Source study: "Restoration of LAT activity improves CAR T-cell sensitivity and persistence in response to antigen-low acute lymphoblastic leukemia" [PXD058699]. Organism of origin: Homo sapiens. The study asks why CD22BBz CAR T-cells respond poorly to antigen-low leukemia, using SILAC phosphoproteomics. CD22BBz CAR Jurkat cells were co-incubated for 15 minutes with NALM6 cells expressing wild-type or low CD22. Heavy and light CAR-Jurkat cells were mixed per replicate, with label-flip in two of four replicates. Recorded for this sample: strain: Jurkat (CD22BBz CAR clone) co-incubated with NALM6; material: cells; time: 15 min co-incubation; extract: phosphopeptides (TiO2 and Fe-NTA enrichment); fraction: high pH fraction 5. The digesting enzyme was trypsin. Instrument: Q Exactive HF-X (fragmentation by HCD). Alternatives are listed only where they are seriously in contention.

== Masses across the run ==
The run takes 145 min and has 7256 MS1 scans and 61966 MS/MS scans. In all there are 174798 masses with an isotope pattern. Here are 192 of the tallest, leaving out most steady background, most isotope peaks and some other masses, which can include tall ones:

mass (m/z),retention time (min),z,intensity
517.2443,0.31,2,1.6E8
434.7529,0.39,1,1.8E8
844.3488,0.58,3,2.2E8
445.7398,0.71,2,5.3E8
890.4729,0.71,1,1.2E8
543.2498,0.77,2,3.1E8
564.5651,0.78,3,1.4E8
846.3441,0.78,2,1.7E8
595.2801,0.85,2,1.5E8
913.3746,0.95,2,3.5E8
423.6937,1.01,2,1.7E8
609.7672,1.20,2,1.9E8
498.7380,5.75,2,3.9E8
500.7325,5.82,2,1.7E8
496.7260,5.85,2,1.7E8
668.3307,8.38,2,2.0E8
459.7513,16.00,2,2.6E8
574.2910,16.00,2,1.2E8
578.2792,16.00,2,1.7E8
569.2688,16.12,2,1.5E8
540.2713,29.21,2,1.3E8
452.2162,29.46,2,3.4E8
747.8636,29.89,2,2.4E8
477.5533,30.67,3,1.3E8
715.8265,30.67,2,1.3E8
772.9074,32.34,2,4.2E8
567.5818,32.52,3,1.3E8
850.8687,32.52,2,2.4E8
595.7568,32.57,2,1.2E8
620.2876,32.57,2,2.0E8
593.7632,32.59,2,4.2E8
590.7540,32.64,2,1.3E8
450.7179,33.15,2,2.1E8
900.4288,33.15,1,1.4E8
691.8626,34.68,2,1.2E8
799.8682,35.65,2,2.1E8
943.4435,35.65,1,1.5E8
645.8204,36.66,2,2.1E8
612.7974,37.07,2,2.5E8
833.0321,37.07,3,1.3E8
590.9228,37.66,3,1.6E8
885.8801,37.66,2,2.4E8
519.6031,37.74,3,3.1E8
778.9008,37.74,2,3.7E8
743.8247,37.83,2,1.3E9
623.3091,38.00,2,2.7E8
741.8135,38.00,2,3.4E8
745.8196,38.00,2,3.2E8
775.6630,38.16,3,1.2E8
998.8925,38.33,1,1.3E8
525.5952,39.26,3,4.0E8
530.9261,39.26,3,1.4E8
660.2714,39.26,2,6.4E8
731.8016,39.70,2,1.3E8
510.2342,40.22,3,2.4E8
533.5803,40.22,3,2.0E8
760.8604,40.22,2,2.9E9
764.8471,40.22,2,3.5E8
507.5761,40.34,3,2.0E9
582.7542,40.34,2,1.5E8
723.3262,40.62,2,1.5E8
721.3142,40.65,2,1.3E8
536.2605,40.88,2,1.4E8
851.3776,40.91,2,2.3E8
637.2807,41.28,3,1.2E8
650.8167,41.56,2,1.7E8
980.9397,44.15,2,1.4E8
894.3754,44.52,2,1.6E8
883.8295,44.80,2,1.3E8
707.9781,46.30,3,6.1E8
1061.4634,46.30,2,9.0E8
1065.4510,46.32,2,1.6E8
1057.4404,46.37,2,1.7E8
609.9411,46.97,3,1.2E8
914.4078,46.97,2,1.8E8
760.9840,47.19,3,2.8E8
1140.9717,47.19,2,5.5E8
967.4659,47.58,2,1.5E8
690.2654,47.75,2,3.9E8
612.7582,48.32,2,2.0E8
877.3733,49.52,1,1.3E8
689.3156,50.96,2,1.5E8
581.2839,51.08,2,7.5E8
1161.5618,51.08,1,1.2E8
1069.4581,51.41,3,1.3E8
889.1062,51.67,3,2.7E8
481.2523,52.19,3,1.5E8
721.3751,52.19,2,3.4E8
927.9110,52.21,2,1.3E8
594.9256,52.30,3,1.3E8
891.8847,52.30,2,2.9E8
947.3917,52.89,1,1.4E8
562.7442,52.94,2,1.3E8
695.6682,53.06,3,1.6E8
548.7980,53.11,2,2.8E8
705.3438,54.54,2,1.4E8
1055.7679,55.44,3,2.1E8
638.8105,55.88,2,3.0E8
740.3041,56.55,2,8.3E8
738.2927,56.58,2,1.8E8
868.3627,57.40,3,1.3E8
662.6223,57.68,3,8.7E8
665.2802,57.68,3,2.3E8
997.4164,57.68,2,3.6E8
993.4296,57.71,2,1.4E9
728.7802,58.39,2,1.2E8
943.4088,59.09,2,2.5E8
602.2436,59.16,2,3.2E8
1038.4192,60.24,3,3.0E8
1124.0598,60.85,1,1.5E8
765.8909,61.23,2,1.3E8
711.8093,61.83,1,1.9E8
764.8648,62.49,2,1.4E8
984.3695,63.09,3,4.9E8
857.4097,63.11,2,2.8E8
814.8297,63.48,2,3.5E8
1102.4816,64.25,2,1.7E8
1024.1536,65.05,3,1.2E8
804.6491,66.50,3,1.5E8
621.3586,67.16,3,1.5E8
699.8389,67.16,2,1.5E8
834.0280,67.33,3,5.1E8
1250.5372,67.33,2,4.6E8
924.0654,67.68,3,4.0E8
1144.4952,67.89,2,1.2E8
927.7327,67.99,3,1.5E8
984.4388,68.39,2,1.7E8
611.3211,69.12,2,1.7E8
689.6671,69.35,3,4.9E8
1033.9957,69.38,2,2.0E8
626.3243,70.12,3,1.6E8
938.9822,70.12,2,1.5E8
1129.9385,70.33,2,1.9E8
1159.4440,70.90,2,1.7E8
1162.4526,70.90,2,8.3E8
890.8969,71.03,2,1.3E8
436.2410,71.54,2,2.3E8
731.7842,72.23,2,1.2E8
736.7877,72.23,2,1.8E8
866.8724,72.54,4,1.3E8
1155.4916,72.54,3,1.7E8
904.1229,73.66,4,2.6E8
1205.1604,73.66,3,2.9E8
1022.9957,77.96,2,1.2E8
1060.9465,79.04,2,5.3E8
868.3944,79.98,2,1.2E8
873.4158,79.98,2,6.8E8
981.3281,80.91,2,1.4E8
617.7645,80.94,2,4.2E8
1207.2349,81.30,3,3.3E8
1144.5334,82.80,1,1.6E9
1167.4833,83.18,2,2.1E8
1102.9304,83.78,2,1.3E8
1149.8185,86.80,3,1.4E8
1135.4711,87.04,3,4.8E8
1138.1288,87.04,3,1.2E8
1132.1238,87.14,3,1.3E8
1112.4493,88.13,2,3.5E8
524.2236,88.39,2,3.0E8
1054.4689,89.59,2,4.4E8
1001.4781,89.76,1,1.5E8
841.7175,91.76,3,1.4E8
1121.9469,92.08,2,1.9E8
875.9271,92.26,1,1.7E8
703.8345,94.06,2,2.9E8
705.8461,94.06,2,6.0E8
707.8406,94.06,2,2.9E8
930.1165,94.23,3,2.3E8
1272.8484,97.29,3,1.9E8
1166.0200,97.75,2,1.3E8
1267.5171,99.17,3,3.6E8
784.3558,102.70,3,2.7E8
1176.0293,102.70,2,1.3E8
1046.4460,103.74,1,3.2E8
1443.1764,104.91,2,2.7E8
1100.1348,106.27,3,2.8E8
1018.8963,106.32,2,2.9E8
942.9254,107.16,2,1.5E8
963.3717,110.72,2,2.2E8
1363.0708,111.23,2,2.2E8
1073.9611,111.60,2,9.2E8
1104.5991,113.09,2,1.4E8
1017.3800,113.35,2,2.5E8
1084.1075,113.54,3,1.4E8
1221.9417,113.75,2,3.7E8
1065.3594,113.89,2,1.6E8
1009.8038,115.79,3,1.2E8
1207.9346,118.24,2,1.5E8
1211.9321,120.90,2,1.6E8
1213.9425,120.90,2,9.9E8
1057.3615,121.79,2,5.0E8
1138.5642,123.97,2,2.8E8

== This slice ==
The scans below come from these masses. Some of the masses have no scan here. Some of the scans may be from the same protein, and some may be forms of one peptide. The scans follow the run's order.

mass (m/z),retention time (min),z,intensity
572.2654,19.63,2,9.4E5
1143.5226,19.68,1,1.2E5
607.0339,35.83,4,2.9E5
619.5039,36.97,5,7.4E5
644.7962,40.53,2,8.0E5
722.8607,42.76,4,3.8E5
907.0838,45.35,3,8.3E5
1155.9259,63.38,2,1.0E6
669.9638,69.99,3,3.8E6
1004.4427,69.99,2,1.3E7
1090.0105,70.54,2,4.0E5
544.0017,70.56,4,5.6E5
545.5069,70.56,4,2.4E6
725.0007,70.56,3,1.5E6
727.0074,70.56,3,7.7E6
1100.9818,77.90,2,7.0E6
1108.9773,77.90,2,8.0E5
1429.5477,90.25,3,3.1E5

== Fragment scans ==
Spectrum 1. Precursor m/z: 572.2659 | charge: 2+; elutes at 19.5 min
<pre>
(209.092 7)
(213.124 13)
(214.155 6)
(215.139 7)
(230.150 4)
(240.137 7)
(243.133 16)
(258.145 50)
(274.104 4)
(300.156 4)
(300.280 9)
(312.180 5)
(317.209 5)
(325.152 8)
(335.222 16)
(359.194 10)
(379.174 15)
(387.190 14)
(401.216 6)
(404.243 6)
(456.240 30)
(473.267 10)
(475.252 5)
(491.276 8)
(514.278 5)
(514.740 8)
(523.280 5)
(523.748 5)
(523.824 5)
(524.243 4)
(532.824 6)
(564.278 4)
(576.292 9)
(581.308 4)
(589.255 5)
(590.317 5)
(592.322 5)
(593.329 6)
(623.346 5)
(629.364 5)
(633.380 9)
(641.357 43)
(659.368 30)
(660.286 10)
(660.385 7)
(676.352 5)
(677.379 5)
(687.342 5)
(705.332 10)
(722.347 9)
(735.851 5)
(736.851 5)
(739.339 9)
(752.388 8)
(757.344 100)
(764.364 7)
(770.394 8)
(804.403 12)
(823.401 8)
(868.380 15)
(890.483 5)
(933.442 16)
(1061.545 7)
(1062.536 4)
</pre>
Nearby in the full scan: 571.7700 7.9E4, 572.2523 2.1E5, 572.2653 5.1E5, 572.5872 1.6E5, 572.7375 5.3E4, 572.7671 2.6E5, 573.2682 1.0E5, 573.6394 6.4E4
Sequence: SGLEPASS(+79.97)PSK(+4.03)
Match probability: 90%
Alternatives: SGLEPAS(+79.97)SPSK(+4.03) - 5%
The fragments leave the site open.
Protein: Nuclear receptor corepressor 2 (NCOR2, Q9Y618)
Peak labels, taking the likeliest candidate: 757.344 (y7) | 258.145 (b3) | 659.368 (y7-H3PO4) | 335.222 (y3) | 243.133 (internal-LE) | 379.174 (y7^2) | 868.380 (y8-H2O) | 387.190 (b4) | 359.194 (a4) | 660.286 (y6) | 739.339 (y7-H2O) | 491.276 (y5-H3PO4) | 215.139 (internal-LE-CO) | 240.137 (b3-H2O) | 404.243 (y4-H3PO4) | 589.255 (y5) | 523.280 (precursor-H3PO4^2) | 317.209 (y3-H2O) | 230.150 (a3) | 300.156 (internal-GLE)

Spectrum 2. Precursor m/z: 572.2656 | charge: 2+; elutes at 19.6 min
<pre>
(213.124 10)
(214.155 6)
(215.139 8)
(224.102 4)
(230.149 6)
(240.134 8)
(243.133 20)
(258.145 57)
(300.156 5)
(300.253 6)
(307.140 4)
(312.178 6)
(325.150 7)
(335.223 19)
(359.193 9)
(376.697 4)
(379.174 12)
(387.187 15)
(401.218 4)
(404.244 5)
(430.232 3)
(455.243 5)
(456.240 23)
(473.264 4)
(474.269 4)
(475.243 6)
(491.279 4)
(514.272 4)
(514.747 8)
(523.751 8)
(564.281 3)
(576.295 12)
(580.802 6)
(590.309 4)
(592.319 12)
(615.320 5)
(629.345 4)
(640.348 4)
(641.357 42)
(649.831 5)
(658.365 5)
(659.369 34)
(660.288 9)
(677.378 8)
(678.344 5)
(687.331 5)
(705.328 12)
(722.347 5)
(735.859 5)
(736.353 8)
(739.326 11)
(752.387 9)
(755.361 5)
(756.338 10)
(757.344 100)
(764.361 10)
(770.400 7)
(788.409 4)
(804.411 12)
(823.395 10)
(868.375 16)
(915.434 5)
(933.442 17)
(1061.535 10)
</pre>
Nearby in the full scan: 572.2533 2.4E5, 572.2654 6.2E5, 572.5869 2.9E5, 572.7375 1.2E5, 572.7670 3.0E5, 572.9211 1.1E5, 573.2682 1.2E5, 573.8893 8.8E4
The same precursor as scan 1 and at about the same time. Shared peaks include scan 1's b3, b4, y3, y6, y7 and y7^2.
Sequence: SGLEPASS(+79.97)PSK(+4.03)
Match probability: 95%
Protein: Nuclear receptor corepressor 2 (NCOR2, Q9Y618)
Peak labels: 757.344 (y7) | 258.145 (b3) | 659.369 (y7-H3PO4) | 243.133 (internal-LE) | 335.223 (y3) | 868.375 (y8-H2O) | 387.187 (b4) | 379.174 (y7^2) | 739.326 (y7-H2O) | 660.288 (y6) | 359.193 (a4) | 240.134 (b3-H2O) | 215.139 (internal-LE-CO) | 230.149 (a3) | 404.244 (y4-H3PO4) | 300.156 (internal-GLE) | 788.409 (y8-H3PO4) | 491.279 (y5-H3PO4)

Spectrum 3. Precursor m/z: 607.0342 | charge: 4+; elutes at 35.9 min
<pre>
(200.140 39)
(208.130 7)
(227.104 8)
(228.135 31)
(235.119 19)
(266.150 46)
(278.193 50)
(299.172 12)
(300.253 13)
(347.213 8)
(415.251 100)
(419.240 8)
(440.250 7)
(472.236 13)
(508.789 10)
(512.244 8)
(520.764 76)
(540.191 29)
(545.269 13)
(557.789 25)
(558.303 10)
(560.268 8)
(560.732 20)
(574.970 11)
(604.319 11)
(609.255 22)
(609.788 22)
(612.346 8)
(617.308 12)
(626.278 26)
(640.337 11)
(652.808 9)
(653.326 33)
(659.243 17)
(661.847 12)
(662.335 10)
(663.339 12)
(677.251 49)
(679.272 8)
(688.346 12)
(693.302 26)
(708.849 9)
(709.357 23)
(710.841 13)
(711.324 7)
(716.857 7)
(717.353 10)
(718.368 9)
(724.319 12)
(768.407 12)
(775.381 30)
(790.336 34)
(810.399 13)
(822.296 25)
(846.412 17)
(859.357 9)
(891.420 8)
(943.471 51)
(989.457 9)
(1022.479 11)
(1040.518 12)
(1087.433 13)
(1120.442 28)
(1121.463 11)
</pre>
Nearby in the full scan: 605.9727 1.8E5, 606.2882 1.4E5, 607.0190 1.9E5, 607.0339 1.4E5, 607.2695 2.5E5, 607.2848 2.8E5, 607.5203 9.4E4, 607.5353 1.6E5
Sequence: NLAPHHAS(+79.97)PDPPAPPASASDPHR(+6.02)
Match probability: 99%
Protein: Nuclear receptor corepressor 2 (NCOR2, Q9Y618)
Peak labels: 415.251 (y3) | 520.764 (y10^2) | 943.471 (y9) | 266.150 (internal-PPA) | 200.140 (a2) | 653.326 (y13^2) | 228.135 (b2) | 775.381 (y7) | 1120.442 (b10) | 693.302 (b13^2) | 609.255 (b11^2) | 560.732 (b10^2) | 235.119 (internal-PH) | 846.412 (y8) | 710.841 (y14^2) | 810.399 (b8-H3PO4) | 472.236 (y9^2) | 299.172 (b3) | 1040.518 (y10) | 688.346 (y6) | 617.308 (y5) | 1022.479 (b10-H3PO4) | 512.244 (y10-NH3^2) | 419.240 (internal-LAPH) | 560.268 (b11-H3PO4^2) | 208.130 (y3^2)

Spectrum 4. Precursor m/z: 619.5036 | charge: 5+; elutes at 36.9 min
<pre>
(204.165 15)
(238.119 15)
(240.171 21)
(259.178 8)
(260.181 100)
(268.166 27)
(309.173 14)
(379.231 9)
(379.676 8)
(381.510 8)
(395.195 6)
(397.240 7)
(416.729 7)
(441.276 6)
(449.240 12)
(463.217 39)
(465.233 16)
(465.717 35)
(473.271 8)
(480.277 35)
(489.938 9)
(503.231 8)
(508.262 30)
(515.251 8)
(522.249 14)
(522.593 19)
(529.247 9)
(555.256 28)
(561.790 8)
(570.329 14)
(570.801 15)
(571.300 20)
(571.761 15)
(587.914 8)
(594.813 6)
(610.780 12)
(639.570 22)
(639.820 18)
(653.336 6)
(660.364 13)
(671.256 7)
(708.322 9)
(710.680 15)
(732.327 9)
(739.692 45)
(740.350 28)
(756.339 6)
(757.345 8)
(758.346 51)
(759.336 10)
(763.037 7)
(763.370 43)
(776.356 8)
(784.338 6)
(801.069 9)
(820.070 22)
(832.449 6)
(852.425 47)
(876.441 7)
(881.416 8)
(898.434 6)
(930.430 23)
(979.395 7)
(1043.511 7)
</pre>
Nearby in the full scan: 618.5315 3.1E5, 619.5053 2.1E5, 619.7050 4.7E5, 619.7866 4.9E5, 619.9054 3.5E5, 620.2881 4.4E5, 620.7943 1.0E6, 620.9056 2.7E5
Sequence: AK(+4.03)S(+79.97)PAPGLASGDR(+6.02)PPSVSSVHSEGDC(+57.02)NR(+6.02)R(+6.02)
Match probability: 95%
Protein: Nuclear receptor corepressor 2 (NCOR2, Q9Y618)
Peak labels: 852.425 (y24^3) | 739.692 (y20^3) | 763.370 (y21^3) | 268.166 (internal-PGL) | 820.070 (y23^3) | 710.680 (y19^3) | 204.165 (b2) | 571.761 (y9^2) | 309.173 (y4^2) | 801.069 (y22^3) | 708.322 (y12^2) | 381.510 (y9^3) | 503.231 (y8^2) | 898.434 (y16^2) | 653.336 (y17^3) | 441.276 (b5-H3PO4) | 395.195 (y6^2)

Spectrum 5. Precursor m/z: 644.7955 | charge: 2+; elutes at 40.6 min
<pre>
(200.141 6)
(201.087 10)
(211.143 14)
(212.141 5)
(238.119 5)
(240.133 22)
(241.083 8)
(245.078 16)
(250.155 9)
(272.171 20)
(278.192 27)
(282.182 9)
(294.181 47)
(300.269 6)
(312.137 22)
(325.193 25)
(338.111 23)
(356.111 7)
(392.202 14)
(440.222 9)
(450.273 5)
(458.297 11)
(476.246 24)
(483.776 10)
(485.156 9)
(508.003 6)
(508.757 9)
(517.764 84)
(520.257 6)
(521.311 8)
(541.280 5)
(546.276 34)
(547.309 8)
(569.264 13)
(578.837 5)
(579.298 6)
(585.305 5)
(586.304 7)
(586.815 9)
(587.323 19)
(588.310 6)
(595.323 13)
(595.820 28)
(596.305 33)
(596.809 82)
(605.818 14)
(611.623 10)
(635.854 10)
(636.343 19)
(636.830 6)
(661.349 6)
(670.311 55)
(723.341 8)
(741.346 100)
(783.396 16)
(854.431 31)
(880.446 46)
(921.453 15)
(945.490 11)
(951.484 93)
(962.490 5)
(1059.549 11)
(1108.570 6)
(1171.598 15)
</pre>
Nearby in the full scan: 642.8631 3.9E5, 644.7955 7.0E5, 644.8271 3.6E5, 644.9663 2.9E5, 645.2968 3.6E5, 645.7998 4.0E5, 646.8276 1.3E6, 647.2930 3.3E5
Sequence: VGT(+79.97)PLATEDSGR(+6.02)
Match probability: 99%
Protein: Lysine-specific demethylase 4B (KDM4B, O94953)
Peak labels: 741.346 (y7) | 951.484 (y9) | 517.764 (y10-H3PO4^2) | 670.311 (y6) | 546.276 (y11-H3PO4^2) | 854.431 (y8) | 325.193 (y3) | 476.246 (y9^2) | 338.111 (b3) | 240.133 (b3-H3PO4) | 245.078 (internal-ED) | 211.143 (internal-PL) | 569.264 (y5) | 282.182 (internal-PLA) | 440.222 (y4) | 723.341 (y7-H2O) | 521.311 (b6-H3PO4) | 450.273 (b5-H3PO4)

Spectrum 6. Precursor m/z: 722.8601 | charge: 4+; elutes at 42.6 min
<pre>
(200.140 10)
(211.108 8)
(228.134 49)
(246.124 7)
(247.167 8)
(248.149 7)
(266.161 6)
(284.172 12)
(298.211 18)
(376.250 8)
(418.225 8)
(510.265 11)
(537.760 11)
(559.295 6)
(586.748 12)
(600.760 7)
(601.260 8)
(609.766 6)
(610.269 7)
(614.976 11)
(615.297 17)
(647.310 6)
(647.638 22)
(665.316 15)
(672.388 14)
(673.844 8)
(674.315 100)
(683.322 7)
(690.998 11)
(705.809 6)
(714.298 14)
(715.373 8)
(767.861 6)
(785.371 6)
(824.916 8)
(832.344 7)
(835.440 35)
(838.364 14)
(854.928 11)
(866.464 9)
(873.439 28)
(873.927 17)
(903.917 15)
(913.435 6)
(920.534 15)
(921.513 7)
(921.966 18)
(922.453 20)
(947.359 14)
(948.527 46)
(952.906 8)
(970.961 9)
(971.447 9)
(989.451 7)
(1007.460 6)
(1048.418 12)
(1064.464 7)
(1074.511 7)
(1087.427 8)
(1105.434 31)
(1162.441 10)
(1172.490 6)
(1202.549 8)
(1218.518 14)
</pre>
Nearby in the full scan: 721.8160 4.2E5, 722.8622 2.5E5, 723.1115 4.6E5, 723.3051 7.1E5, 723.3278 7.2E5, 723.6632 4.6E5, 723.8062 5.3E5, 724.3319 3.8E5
Sequence: R(+6.02)PPSDLYLPPPDHGAPAR(+6.02)GS(+79.97)PHSEGGK(+4.03)
Match probability: 85%
Alternatives: none of these - 15%
Protein: Nuclear receptor corepressor 2 (NCOR2, Q9Y618)
Peak labels: 948.527 (b8) | 835.440 (b7) | 873.439 (y18-H3PO4^2) | 647.638 (y19^3) | 921.966 (y19-H3PO4^2) | 615.297 (y18^3) | 920.534 (a8) | 672.388 (b6) | 970.961 (y19^2) | 824.916 (y17-H3PO4^2) | 715.373 (y7) | 418.225 (b7^2) | 767.861 (y15^2) | 559.295 (b5) | 913.435 (b26^3)

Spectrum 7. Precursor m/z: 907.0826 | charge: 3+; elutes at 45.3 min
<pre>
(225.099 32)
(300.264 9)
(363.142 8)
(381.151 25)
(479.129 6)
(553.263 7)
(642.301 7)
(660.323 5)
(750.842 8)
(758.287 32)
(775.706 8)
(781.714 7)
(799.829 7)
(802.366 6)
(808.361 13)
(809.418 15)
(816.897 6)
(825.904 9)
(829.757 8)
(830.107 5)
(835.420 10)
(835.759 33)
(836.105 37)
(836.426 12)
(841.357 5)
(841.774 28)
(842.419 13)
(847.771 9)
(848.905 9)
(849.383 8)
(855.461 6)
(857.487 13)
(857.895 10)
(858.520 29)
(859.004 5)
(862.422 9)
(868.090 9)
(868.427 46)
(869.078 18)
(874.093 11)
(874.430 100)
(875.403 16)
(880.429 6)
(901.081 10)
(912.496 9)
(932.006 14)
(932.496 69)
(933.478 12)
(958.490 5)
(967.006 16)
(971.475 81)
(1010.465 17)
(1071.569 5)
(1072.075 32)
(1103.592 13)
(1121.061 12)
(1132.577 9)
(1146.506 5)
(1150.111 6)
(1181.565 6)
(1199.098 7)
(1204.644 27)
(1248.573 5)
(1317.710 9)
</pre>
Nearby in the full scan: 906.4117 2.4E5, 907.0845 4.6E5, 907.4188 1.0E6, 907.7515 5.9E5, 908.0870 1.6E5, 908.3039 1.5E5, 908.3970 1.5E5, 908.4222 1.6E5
Sequence: HSSS(+79.97)PLS(+79.97)PGGPTHLTK(+4.03)PTTTSSSER(+6.02)
Match probability: 80%
Alternatives: HSS(+79.97)SPLS(+79.97)PGGPTHLTK(+4.03)PTTTSSSER(+6.02) - 10%
The fragments leave the site open.
Protein: Nuclear receptor corepressor 2 (NCOR2, Q9Y618)
Peak labels, taking the likeliest candidate: 874.430 (y8) | 971.475 (y9) | 932.496 (y18^2) | 225.099 (b2) | 1072.075 (y21-H3PO4^2) | 758.287 (b7-H3PO4) | 1204.644 (y11) | 381.151 (b4-H3PO4) | 967.006 (y19-H3PO4^2) | 1103.592 (y10) | 1121.061 (y21^2) | 901.081 (precursor-H2O^3) | 825.904 (b16-H3PO4^2) | 1199.098 (y23-H3PO4^2) | 553.263 (y5-H2O) | 799.829 (b15-H2O^2) | 479.129 (b4) | 855.461 (y16^2)

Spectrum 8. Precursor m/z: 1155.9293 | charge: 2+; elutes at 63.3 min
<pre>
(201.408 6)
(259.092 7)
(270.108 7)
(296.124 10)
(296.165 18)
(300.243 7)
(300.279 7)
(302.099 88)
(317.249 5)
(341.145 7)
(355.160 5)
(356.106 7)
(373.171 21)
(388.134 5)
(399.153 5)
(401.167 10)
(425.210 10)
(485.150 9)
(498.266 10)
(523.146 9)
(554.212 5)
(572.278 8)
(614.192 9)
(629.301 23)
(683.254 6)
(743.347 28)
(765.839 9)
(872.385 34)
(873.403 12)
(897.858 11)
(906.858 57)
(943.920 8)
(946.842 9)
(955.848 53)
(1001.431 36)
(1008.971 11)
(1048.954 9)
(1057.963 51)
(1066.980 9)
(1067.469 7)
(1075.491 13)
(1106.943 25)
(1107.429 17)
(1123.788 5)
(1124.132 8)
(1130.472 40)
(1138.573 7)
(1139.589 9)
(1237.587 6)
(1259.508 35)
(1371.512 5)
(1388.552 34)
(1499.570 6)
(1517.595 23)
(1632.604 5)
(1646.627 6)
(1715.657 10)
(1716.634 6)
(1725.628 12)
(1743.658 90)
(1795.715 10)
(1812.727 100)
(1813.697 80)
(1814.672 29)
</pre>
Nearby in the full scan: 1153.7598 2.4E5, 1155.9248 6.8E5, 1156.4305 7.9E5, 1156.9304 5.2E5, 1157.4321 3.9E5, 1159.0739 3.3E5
Sequence: GEDVPS(+79.97)EEEEEEENGFEDR(+6.02)
Match probability: 99%
Protein: RNA-binding protein NOB1 (NOB1, Q9ULX3)
Peak labels: 1812.727 (y15-H3PO4) | 302.099 (b3) | 906.858 (y15-H3PO4^2) | 955.848 (y15^2) | 1130.472 (y9) | 1001.431 (y8) | 1259.508 (y10) | 1388.552 (y11) | 872.385 (y7) | 743.347 (y6) | 1106.943 (precursor-H3PO4^2) | 1517.595 (y12) | 629.301 (y5) | 373.171 (a4) | 296.165 (y2) | 401.167 (b4) | 1715.657 (y14-H3PO4) | 425.210 (y3) | 946.842 (y15-H2O^2) | 523.146 (internal-PS(+79.97)EE) | 572.278 (y4) | 259.092 (internal-EE) | 1499.570 (y12-H2O) | 1646.627 (y13) | 388.134 (internal-EEE) | 1371.512 (y11-NH3)

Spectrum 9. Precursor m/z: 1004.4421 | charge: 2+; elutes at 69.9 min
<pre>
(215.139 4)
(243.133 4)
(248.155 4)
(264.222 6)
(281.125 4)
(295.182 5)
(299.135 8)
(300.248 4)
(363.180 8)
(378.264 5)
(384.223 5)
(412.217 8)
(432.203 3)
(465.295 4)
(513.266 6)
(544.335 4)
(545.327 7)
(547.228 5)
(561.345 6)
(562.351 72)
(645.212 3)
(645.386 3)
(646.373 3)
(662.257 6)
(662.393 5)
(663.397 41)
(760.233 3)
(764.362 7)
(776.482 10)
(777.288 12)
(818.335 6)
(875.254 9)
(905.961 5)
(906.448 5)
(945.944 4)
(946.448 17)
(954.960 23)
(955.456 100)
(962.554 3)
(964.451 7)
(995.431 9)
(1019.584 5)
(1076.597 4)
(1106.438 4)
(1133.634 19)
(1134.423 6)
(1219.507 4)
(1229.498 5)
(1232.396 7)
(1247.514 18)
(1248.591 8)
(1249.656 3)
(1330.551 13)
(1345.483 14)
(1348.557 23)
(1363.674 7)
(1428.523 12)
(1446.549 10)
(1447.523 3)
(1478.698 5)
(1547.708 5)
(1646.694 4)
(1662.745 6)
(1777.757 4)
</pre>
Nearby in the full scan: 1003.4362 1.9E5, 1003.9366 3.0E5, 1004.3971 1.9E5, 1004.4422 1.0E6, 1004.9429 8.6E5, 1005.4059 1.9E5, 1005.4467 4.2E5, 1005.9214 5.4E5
Sequence: K(+4.03)DDS(+79.97)DDDGGGWITPSNIK(+4.03)
Match probability: 99%
Protein: RNA-binding protein NOB1 (NOB1, Q9ULX3)
Peak labels: 955.456 (precursor-H3PO4^2) | 562.351 (y5) | 663.397 (y6) | 1348.557 (b13-H3PO4) | 1133.634 (y11) | 1247.514 (b12-H3PO4) | 1345.483 (b12) | 777.288 (b7-H3PO4) | 1428.523 (b13-H2O) | 776.482 (y7) | 1446.549 (b13) | 875.254 (b7) | 995.431 (precursor-H2O^2) | 299.135 (internal-PSN) | 412.217 (internal-PSNI) | 363.180 (b3) | 1363.674 (y13) | 545.327 (y5-NH3) | 1232.396 (b11) | 1134.423 (b11-H3PO4) | 264.222 (y2) | 1662.745 (y16-H3PO4) | 662.257 (b6-H3PO4) | 1019.584 (y9) | 547.228 (b5-H3PO4) | 378.264 (y3) | 1547.708 (y15-H3PO4) | 1478.698 (y14) | 215.139 (internal-IT) | 1777.757 (y17-H3PO4) | 544.335 (y5-H2O) | 465.295 (y4) | 1076.597 (y10) | 281.125 (internal-PSN-H2O) | 248.155 (b2) | 1646.694 (b16-H3PO4) | 646.373 (y6-NH3) | 962.554 (y8) | 760.233 (b6) | 432.203 (b4-H3PO4) | 645.386 (y6-H2O) | 645.212 (b5)

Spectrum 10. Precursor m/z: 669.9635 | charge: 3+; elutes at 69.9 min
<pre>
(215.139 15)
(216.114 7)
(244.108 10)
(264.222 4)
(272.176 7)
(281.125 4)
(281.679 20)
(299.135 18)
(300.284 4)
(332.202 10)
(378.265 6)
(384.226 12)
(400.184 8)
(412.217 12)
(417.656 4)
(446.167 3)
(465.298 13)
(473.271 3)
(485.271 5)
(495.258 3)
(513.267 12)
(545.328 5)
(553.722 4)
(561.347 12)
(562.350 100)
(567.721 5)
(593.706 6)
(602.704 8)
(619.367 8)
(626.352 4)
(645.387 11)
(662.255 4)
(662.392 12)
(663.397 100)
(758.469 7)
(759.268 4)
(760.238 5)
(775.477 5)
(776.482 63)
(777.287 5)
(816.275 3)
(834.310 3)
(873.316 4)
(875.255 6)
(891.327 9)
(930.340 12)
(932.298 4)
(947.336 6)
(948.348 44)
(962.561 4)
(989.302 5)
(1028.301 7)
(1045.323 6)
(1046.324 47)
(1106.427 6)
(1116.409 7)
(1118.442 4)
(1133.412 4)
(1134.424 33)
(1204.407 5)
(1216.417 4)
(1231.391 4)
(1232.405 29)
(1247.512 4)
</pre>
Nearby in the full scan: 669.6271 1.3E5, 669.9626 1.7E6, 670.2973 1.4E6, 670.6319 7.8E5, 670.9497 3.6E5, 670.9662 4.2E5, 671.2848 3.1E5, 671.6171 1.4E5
The same neutral mass as scan 9, at another charge and at about the same time. Recurring here: that scan's b11, y2, y3, y4, y5, y6, y7 and y8.
Sequence: K(+4.03)DDS(+79.97)DDDGGGWITPSNIK(+4.03)
Match probability: 99%
Protein: RNA-binding protein NOB1 (NOB1, Q9ULX3)
Peak labels: 663.397 (y6) | 562.350 (y5) | 776.482 (y7) | 1046.324 (b10) | 948.348 (b10-H3PO4) | 1134.424 (b11-H3PO4) | 1232.405 (b11) | 281.679 (y5^2) | 299.135 (internal-PSN) | 215.139 (internal-IT) | 465.298 (y4) | 412.217 (internal-PSNI) | 645.387 (y6-H2O) | 244.108 (internal-GW) | 332.202 (y6^2) | 891.327 (b9-H3PO4) | 400.184 (internal-TPSN) | 216.114 (internal-GW-CO) | 758.469 (y7-H2O) | 875.255 (b7) | 378.265 (y3) | 1204.407 (a11) | 545.328 (y5-NH3) | 760.238 (b6) | 777.287 (b7-H3PO4) | 567.721 (b11-H3PO4^2) | 989.302 (b9) | 281.125 (internal-PSN-H2O) | 264.222 (y2) | 1247.512 (b12-H3PO4) | 962.561 (y8) | 417.656 (b8-H3PO4^2) | 662.255 (b6-H3PO4) | 834.310 (b8-H3PO4) | 446.167 (b9-H3PO4^2) | 473.271 (y8-NH3^2)

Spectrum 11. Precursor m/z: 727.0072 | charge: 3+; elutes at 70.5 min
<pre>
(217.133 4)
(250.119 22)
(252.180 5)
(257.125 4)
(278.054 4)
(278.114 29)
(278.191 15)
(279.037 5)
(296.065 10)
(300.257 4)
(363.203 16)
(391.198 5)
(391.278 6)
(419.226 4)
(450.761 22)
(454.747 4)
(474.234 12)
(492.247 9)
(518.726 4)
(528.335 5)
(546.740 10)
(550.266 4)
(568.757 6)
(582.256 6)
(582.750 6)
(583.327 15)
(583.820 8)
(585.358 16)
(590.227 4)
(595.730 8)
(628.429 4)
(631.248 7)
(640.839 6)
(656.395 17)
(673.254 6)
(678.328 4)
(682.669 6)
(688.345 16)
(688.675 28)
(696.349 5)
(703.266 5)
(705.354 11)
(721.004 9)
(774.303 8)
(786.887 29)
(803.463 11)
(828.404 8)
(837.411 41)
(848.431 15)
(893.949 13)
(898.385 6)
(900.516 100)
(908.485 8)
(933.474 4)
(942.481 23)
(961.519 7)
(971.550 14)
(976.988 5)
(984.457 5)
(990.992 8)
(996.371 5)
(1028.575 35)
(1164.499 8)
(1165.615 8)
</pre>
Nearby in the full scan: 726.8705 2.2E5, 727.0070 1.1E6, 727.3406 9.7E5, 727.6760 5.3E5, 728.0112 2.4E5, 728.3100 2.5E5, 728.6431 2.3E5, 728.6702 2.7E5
Sequence: QS(+79.97)PLTYEDHGAPFAGHLPR(+6.02)
Match probability: 99%
Protein: Nuclear receptor corepressor 2 (NCOR2, Q9Y618)
Peak labels: 900.516 (y8) | 837.411 (y15^2) | 1028.575 (y10) | 786.887 (y14^2) | 942.481 (y17^2) | 450.761 (y8^2) | 656.395 (y6) | 585.358 (y5) | 583.327 (y11^2) | 278.191 (y2) | 971.550 (y9) | 893.949 (y16^2) | 705.354 (y13^2) | 803.463 (y7) | 296.065 (b2) | 721.004 (precursor-H2O^3) | 595.730 (b10-H2O^2) | 828.404 (y15-H2O^2) | 631.248 (b11-H2O^2) | 640.839 (y12^2) | 391.278 (y3) | 976.988 (y18-H3PO4^2) | 696.349 (y13-H2O^2) | 279.037 (b2-NH3) | 996.371 (b8-H2O) | 528.335 (y4) | 278.054 (b2-H2O) | 590.227 (b5-NH3) | 933.474 (y17-H2O^2)

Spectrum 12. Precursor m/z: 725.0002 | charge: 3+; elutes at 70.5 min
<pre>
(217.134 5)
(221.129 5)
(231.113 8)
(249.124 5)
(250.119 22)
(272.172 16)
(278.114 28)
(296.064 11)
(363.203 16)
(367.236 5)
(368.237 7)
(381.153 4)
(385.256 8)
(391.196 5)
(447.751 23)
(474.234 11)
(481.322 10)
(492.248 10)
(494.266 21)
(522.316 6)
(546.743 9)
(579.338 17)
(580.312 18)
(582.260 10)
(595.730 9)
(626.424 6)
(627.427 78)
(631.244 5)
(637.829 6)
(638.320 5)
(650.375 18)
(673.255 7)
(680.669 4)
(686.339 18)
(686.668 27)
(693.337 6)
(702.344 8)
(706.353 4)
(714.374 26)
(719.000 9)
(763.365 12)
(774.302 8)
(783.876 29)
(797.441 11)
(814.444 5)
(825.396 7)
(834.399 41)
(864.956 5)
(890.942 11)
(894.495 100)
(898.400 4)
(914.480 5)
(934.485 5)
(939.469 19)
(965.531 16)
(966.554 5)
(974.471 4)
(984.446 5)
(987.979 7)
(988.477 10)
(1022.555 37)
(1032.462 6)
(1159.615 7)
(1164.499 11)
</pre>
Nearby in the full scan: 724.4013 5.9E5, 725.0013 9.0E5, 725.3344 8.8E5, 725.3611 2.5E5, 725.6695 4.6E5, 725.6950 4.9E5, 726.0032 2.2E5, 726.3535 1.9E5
Against scan 11, this peptide measures about 6.02 Da lighter. Shared peaks include that scan's b2. Moved by the same mass: that scan's y2 to 272.172, y3 to 385.256, y4 to 522.316, y5 to 579.338, y6 to 650.375.
Sequence: QS(+79.97)PLTYEDHGAPFAGHLPR
Match probability: 99%
Protein: Nuclear receptor corepressor 2 (NCOR2, Q9Y618)
Peak labels: 894.495 (y8) | 834.399 (y15^2) | 1022.555 (y10) | 783.876 (y14^2) | 447.751 (y8^2) | 939.469 (y17^2) | 580.312 (y11^2) | 650.375 (y6) | 579.338 (y5) | 965.531 (y9) | 272.172 (y2) | 890.942 (y16^2) | 797.441 (y7) | 296.064 (b2) | 719.000 (precursor-H2O^3) | 595.730 (b10-H2O^2) | 702.344 (y13^2) | 385.256 (y3) | 825.396 (y15-H2O^2) | 1159.615 (y11) | 637.829 (y12^2) | 522.316 (y4) | 693.337 (y13-H2O^2) | 631.244 (b11-H2O^2) | 381.153 (internal-DHGA)

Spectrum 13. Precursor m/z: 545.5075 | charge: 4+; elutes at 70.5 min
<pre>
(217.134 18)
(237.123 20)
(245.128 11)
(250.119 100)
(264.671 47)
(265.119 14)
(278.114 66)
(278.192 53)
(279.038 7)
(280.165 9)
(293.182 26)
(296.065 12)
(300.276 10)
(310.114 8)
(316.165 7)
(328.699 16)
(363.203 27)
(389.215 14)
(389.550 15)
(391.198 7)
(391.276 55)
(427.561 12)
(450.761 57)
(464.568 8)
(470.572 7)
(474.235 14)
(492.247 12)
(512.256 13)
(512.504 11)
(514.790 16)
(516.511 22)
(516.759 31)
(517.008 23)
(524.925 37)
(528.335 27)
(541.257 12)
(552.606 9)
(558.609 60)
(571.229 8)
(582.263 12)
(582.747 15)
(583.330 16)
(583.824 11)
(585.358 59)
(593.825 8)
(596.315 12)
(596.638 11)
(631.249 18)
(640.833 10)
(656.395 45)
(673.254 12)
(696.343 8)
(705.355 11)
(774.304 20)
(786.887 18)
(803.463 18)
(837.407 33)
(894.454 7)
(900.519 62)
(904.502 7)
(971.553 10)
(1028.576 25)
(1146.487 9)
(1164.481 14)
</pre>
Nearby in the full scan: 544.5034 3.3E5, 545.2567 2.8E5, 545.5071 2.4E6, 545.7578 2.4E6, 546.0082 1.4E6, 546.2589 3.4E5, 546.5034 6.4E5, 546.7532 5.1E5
Same neutral mass as scan 11, in a different charge state and at about the same time. The peaks in common include that scan's y8, y8^2, y9, y10, y12^2, y13^2, y14^2 and y15^2.
Sequence: QS(+79.97)PLTYEDHGAPFAGHLPR(+6.02)
Match probability: 99%
Protein: Nuclear receptor corepressor 2 (NCOR2, Q9Y618)
Peak labels: 900.519 (y8) | 558.609 (y15^3) | 585.358 (y5) | 450.761 (y8^2) | 391.276 (y3) | 278.192 (y2) | 264.671 (y4^2) | 656.395 (y6) | 524.925 (y14^3) | 837.407 (y15^2) | 528.335 (y4) | 293.182 (y5^2) | 1028.576 (y10) | 237.123 (internal-TY-CO) | 217.134 (internal-PF-CO) | 631.249 (b11-H2O^2) | 786.887 (y14^2) | 803.463 (y7) | 328.699 (y6^2) | 514.790 (y10^2) | 389.550 (y11^3 isotope) | 389.215 (y11^3) | 265.119 (internal-TY) | 427.561 (y12^3) | 541.257 (precursor-NH3^4) | 296.065 (b2) | 705.355 (y13^2) | 245.128 (internal-PF) | 971.553 (y9) | 640.833 (y12^2) | 310.114 (internal-DHG) | 696.343 (y13-H2O^2) | 279.038 (b2-NH3) | 316.165 (internal-APF) | 470.572 (y13^3)

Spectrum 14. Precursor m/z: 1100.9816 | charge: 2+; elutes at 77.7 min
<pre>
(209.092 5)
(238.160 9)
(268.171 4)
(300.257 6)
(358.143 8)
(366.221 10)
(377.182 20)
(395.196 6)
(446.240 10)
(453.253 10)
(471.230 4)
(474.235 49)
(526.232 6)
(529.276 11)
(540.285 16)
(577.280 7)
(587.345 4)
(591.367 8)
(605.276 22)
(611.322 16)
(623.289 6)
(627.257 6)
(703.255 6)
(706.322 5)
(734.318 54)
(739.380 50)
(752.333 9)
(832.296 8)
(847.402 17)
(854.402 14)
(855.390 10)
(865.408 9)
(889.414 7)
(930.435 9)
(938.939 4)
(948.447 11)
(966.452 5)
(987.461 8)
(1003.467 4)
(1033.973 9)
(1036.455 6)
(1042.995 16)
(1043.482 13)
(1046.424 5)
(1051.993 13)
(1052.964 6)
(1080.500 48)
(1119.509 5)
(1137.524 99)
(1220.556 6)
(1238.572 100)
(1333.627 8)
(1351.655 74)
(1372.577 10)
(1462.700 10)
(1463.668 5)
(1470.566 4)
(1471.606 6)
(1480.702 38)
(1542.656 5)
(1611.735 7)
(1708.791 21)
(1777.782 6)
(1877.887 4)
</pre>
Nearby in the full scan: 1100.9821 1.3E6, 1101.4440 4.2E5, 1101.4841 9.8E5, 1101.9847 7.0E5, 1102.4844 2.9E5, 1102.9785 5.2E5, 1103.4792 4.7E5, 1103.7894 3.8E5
Sequence: EPVS(+79.97)PMELTGPEDGAASSGAGR(+6.02)
Match probability: 99%
Protein: Lysine-specific demethylase 4B (KDM4B, O94953)
Peak labels: 1238.572 (y14) | 1137.524 (y13) | 1351.655 (y15) | 739.380 (y9) | 1080.500 (y12) | 1480.702 (y16) | 1708.791 (y18) | 611.322 (y7) | 540.285 (y6) | 854.402 (y10) | 1051.993 (precursor-H3PO4^2) | 453.253 (y5) | 366.221 (y4) | 1462.700 (y16-H2O) | 238.160 (y2) | 865.408 (b8-H3PO4) | 752.333 (b7-H3PO4) | 832.296 (b7-H2O) | 358.143 (internal-PME) | 987.461 (y21-H3PO4^2) | 889.414 (y19-H3PO4^2) | 1611.735 (y17) | 703.255 (b6-H2O) | 1220.556 (y14-H2O) | 623.289 (b6-H3PO4) | 1036.455 (y21^2) | 395.196 (b4-H3PO4) | 209.092 (b2-H2O) | 1119.509 (y13-H2O) | 1463.668 (y16-NH3) | 1046.424 (b9-H2O) | 966.452 (b9-H3PO4) | 471.230 (internal-PMEL) | 938.939 (y20-H3PO4^2)

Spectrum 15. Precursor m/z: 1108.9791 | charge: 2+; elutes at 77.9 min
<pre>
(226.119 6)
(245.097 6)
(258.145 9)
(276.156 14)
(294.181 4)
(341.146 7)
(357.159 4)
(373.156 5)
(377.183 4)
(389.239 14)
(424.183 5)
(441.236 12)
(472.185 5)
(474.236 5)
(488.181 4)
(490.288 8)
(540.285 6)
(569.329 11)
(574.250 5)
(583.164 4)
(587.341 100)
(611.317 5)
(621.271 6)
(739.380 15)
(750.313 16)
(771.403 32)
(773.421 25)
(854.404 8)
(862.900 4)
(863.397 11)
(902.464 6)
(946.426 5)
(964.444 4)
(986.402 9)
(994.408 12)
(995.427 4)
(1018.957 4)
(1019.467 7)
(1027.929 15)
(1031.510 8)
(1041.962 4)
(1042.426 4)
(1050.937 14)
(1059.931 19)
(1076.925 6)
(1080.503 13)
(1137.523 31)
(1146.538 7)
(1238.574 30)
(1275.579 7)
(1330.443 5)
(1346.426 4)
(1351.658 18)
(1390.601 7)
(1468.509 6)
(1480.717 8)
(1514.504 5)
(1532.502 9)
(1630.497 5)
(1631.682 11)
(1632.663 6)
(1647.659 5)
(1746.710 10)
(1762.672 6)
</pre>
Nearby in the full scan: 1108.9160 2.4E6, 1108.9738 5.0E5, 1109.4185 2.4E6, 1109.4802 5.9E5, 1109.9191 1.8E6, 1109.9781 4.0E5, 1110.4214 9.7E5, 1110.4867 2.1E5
Relative to scan 14, the neutral mass is about 15.99 Da heavier. The peaks in common include scan 14's y6, y7, y9, y10, y12, y13, y14 and y15.
Sequence: EPVS(+79.97)PM(+15.99)ELTGPEDGAASSGAGR(+6.02)
Match probability: 90%
Protein: Lysine-specific demethylase 4B (KDM4B, O94953)
Peak labels: 1137.523 (y13) | 1238.574 (y14) | 1351.658 (y15) | 739.380 (y9) | 1080.503 (y12) | 1746.710 (b17-H2O) | 854.404 (y10) | 540.285 (y6) | 611.317 (y7) | 862.900 (y18^2)

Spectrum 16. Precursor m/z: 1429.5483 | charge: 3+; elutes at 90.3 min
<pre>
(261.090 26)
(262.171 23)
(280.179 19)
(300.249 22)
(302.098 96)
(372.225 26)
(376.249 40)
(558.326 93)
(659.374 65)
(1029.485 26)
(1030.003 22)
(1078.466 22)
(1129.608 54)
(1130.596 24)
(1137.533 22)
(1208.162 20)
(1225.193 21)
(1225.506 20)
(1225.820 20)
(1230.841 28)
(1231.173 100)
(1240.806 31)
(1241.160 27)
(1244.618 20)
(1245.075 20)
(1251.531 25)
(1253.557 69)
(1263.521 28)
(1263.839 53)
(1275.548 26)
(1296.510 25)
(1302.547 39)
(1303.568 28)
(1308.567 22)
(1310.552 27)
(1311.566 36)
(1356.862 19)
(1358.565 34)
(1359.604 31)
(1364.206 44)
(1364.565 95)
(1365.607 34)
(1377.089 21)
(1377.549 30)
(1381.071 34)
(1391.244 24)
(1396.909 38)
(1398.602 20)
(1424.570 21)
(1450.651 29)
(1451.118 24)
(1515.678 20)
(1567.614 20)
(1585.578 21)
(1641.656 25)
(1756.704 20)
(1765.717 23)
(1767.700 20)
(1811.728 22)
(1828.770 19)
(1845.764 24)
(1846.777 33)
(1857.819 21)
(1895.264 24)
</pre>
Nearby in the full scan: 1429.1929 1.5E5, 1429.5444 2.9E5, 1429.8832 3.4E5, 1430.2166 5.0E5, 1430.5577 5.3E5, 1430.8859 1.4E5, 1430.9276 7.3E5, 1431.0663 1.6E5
Sequence: GEDVPS(+79.97)EEEEEEEN(+0.98)GFEDRKDDS(+79.97)DDDGGGWITPSNIK
Match probability: 90%
Protein: RNA-binding protein NOB1 (NOB1, Q9ULX3)
Peak labels: 302.098 (b3) | 558.326 (y5) | 1253.557 (y23-H3PO4^2) | 659.374 (y6) | 1129.608 (y11) | 1302.547 (y23^2) | 1396.909 (precursor-H3PO4^3) | 1029.485 (y19-H3PO4^2) | 1641.656 (y15) | 1078.466 (y19^2) | 1811.728 (y31^2) | 1424.570 (y25^2) | 1585.578 (b14-H3PO4) | 1244.618 (y12) | 1756.704 (y16)

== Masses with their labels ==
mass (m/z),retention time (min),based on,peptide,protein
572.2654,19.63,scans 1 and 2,SGLEPASS(+79.97)PSK(+4.03),NCOR2
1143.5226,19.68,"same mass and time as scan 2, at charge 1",SGLEPASS(+79.97)PSK(+4.03),NCOR2
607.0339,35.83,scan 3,NLAPHHAS(+79.97)PDPPAPPASASDPHR(+6.02),NCOR2
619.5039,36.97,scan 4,AK(+4.03)S(+79.97)PAPGLASGDR(+6.02)PPSVSSVHSEGDC(+57.02)NR(+6.02)R(+6.02),NCOR2
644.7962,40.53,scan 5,VGT(+79.97)PLATEDSGR(+6.02),KDM4B
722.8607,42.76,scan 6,R(+6.02)PPSDLYLPPPDHGAPAR(+6.02)GS(+79.97)PHSEGGK(+4.03),NCOR2
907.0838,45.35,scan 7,HSSS(+79.97)PLS(+79.97)PGGPTHLTK(+4.03)PTTTSSSER(+6.02) (site uncertain),NCOR2
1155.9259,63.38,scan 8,GEDVPS(+79.97)EEEEEEENGFEDR(+6.02),NOB1
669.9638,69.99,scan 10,K(+4.03)DDS(+79.97)DDDGGGWITPSNIK(+4.03),NOB1
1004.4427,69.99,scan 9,K(+4.03)DDS(+79.97)DDDGGGWITPSNIK(+4.03),NOB1
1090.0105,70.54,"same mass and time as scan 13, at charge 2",QS(+79.97)PLTYEDHGAPFAGHLPR(+6.02),NCOR2
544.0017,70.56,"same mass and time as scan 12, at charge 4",QS(+79.97)PLTYEDHGAPFAGHLPR,NCOR2
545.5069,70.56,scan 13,QS(+79.97)PLTYEDHGAPFAGHLPR(+6.02),NCOR2
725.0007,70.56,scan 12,QS(+79.97)PLTYEDHGAPFAGHLPR,NCOR2
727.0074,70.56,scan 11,QS(+79.97)PLTYEDHGAPFAGHLPR(+6.02),NCOR2
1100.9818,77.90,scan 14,EPVS(+79.97)PMELTGPEDGAASSGAGR(+6.02),KDM4B
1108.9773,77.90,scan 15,EPVS(+79.97)PM(+15.99)ELTGPEDGAASSGAGR(+6.02),KDM4B
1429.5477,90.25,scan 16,GEDVPS(+79.97)EEEEEEEN(+0.98)GFEDRKDDS(+79.97)DDDGGGWITPSNIK,NOB1

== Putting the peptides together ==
- Scans 1, 2, 3, 4, 6, 7, 11, 12 and 13: 6 peptides of Nuclear receptor corepressor 2 (NCOR2, Q9Y618). These scans cover residues 1538-1556, 1772-1796, 1964-1974, 1998-2020, 2175-2201 and 2411-2439 of its 2514 residues.
- Scans 5, 14 and 15: 2 peptides of Lysine-specific demethylase 4B (KDM4B, O94953). These scans cover residues 563-584 and 1063-1074 of its 1096 residues.
- Scans 8, 9, 10 and 16: 3 peptides of RNA-binding protein NOB1 (NOB1, Q9ULX3). These scans cover residues 179-215 of its 412 residues.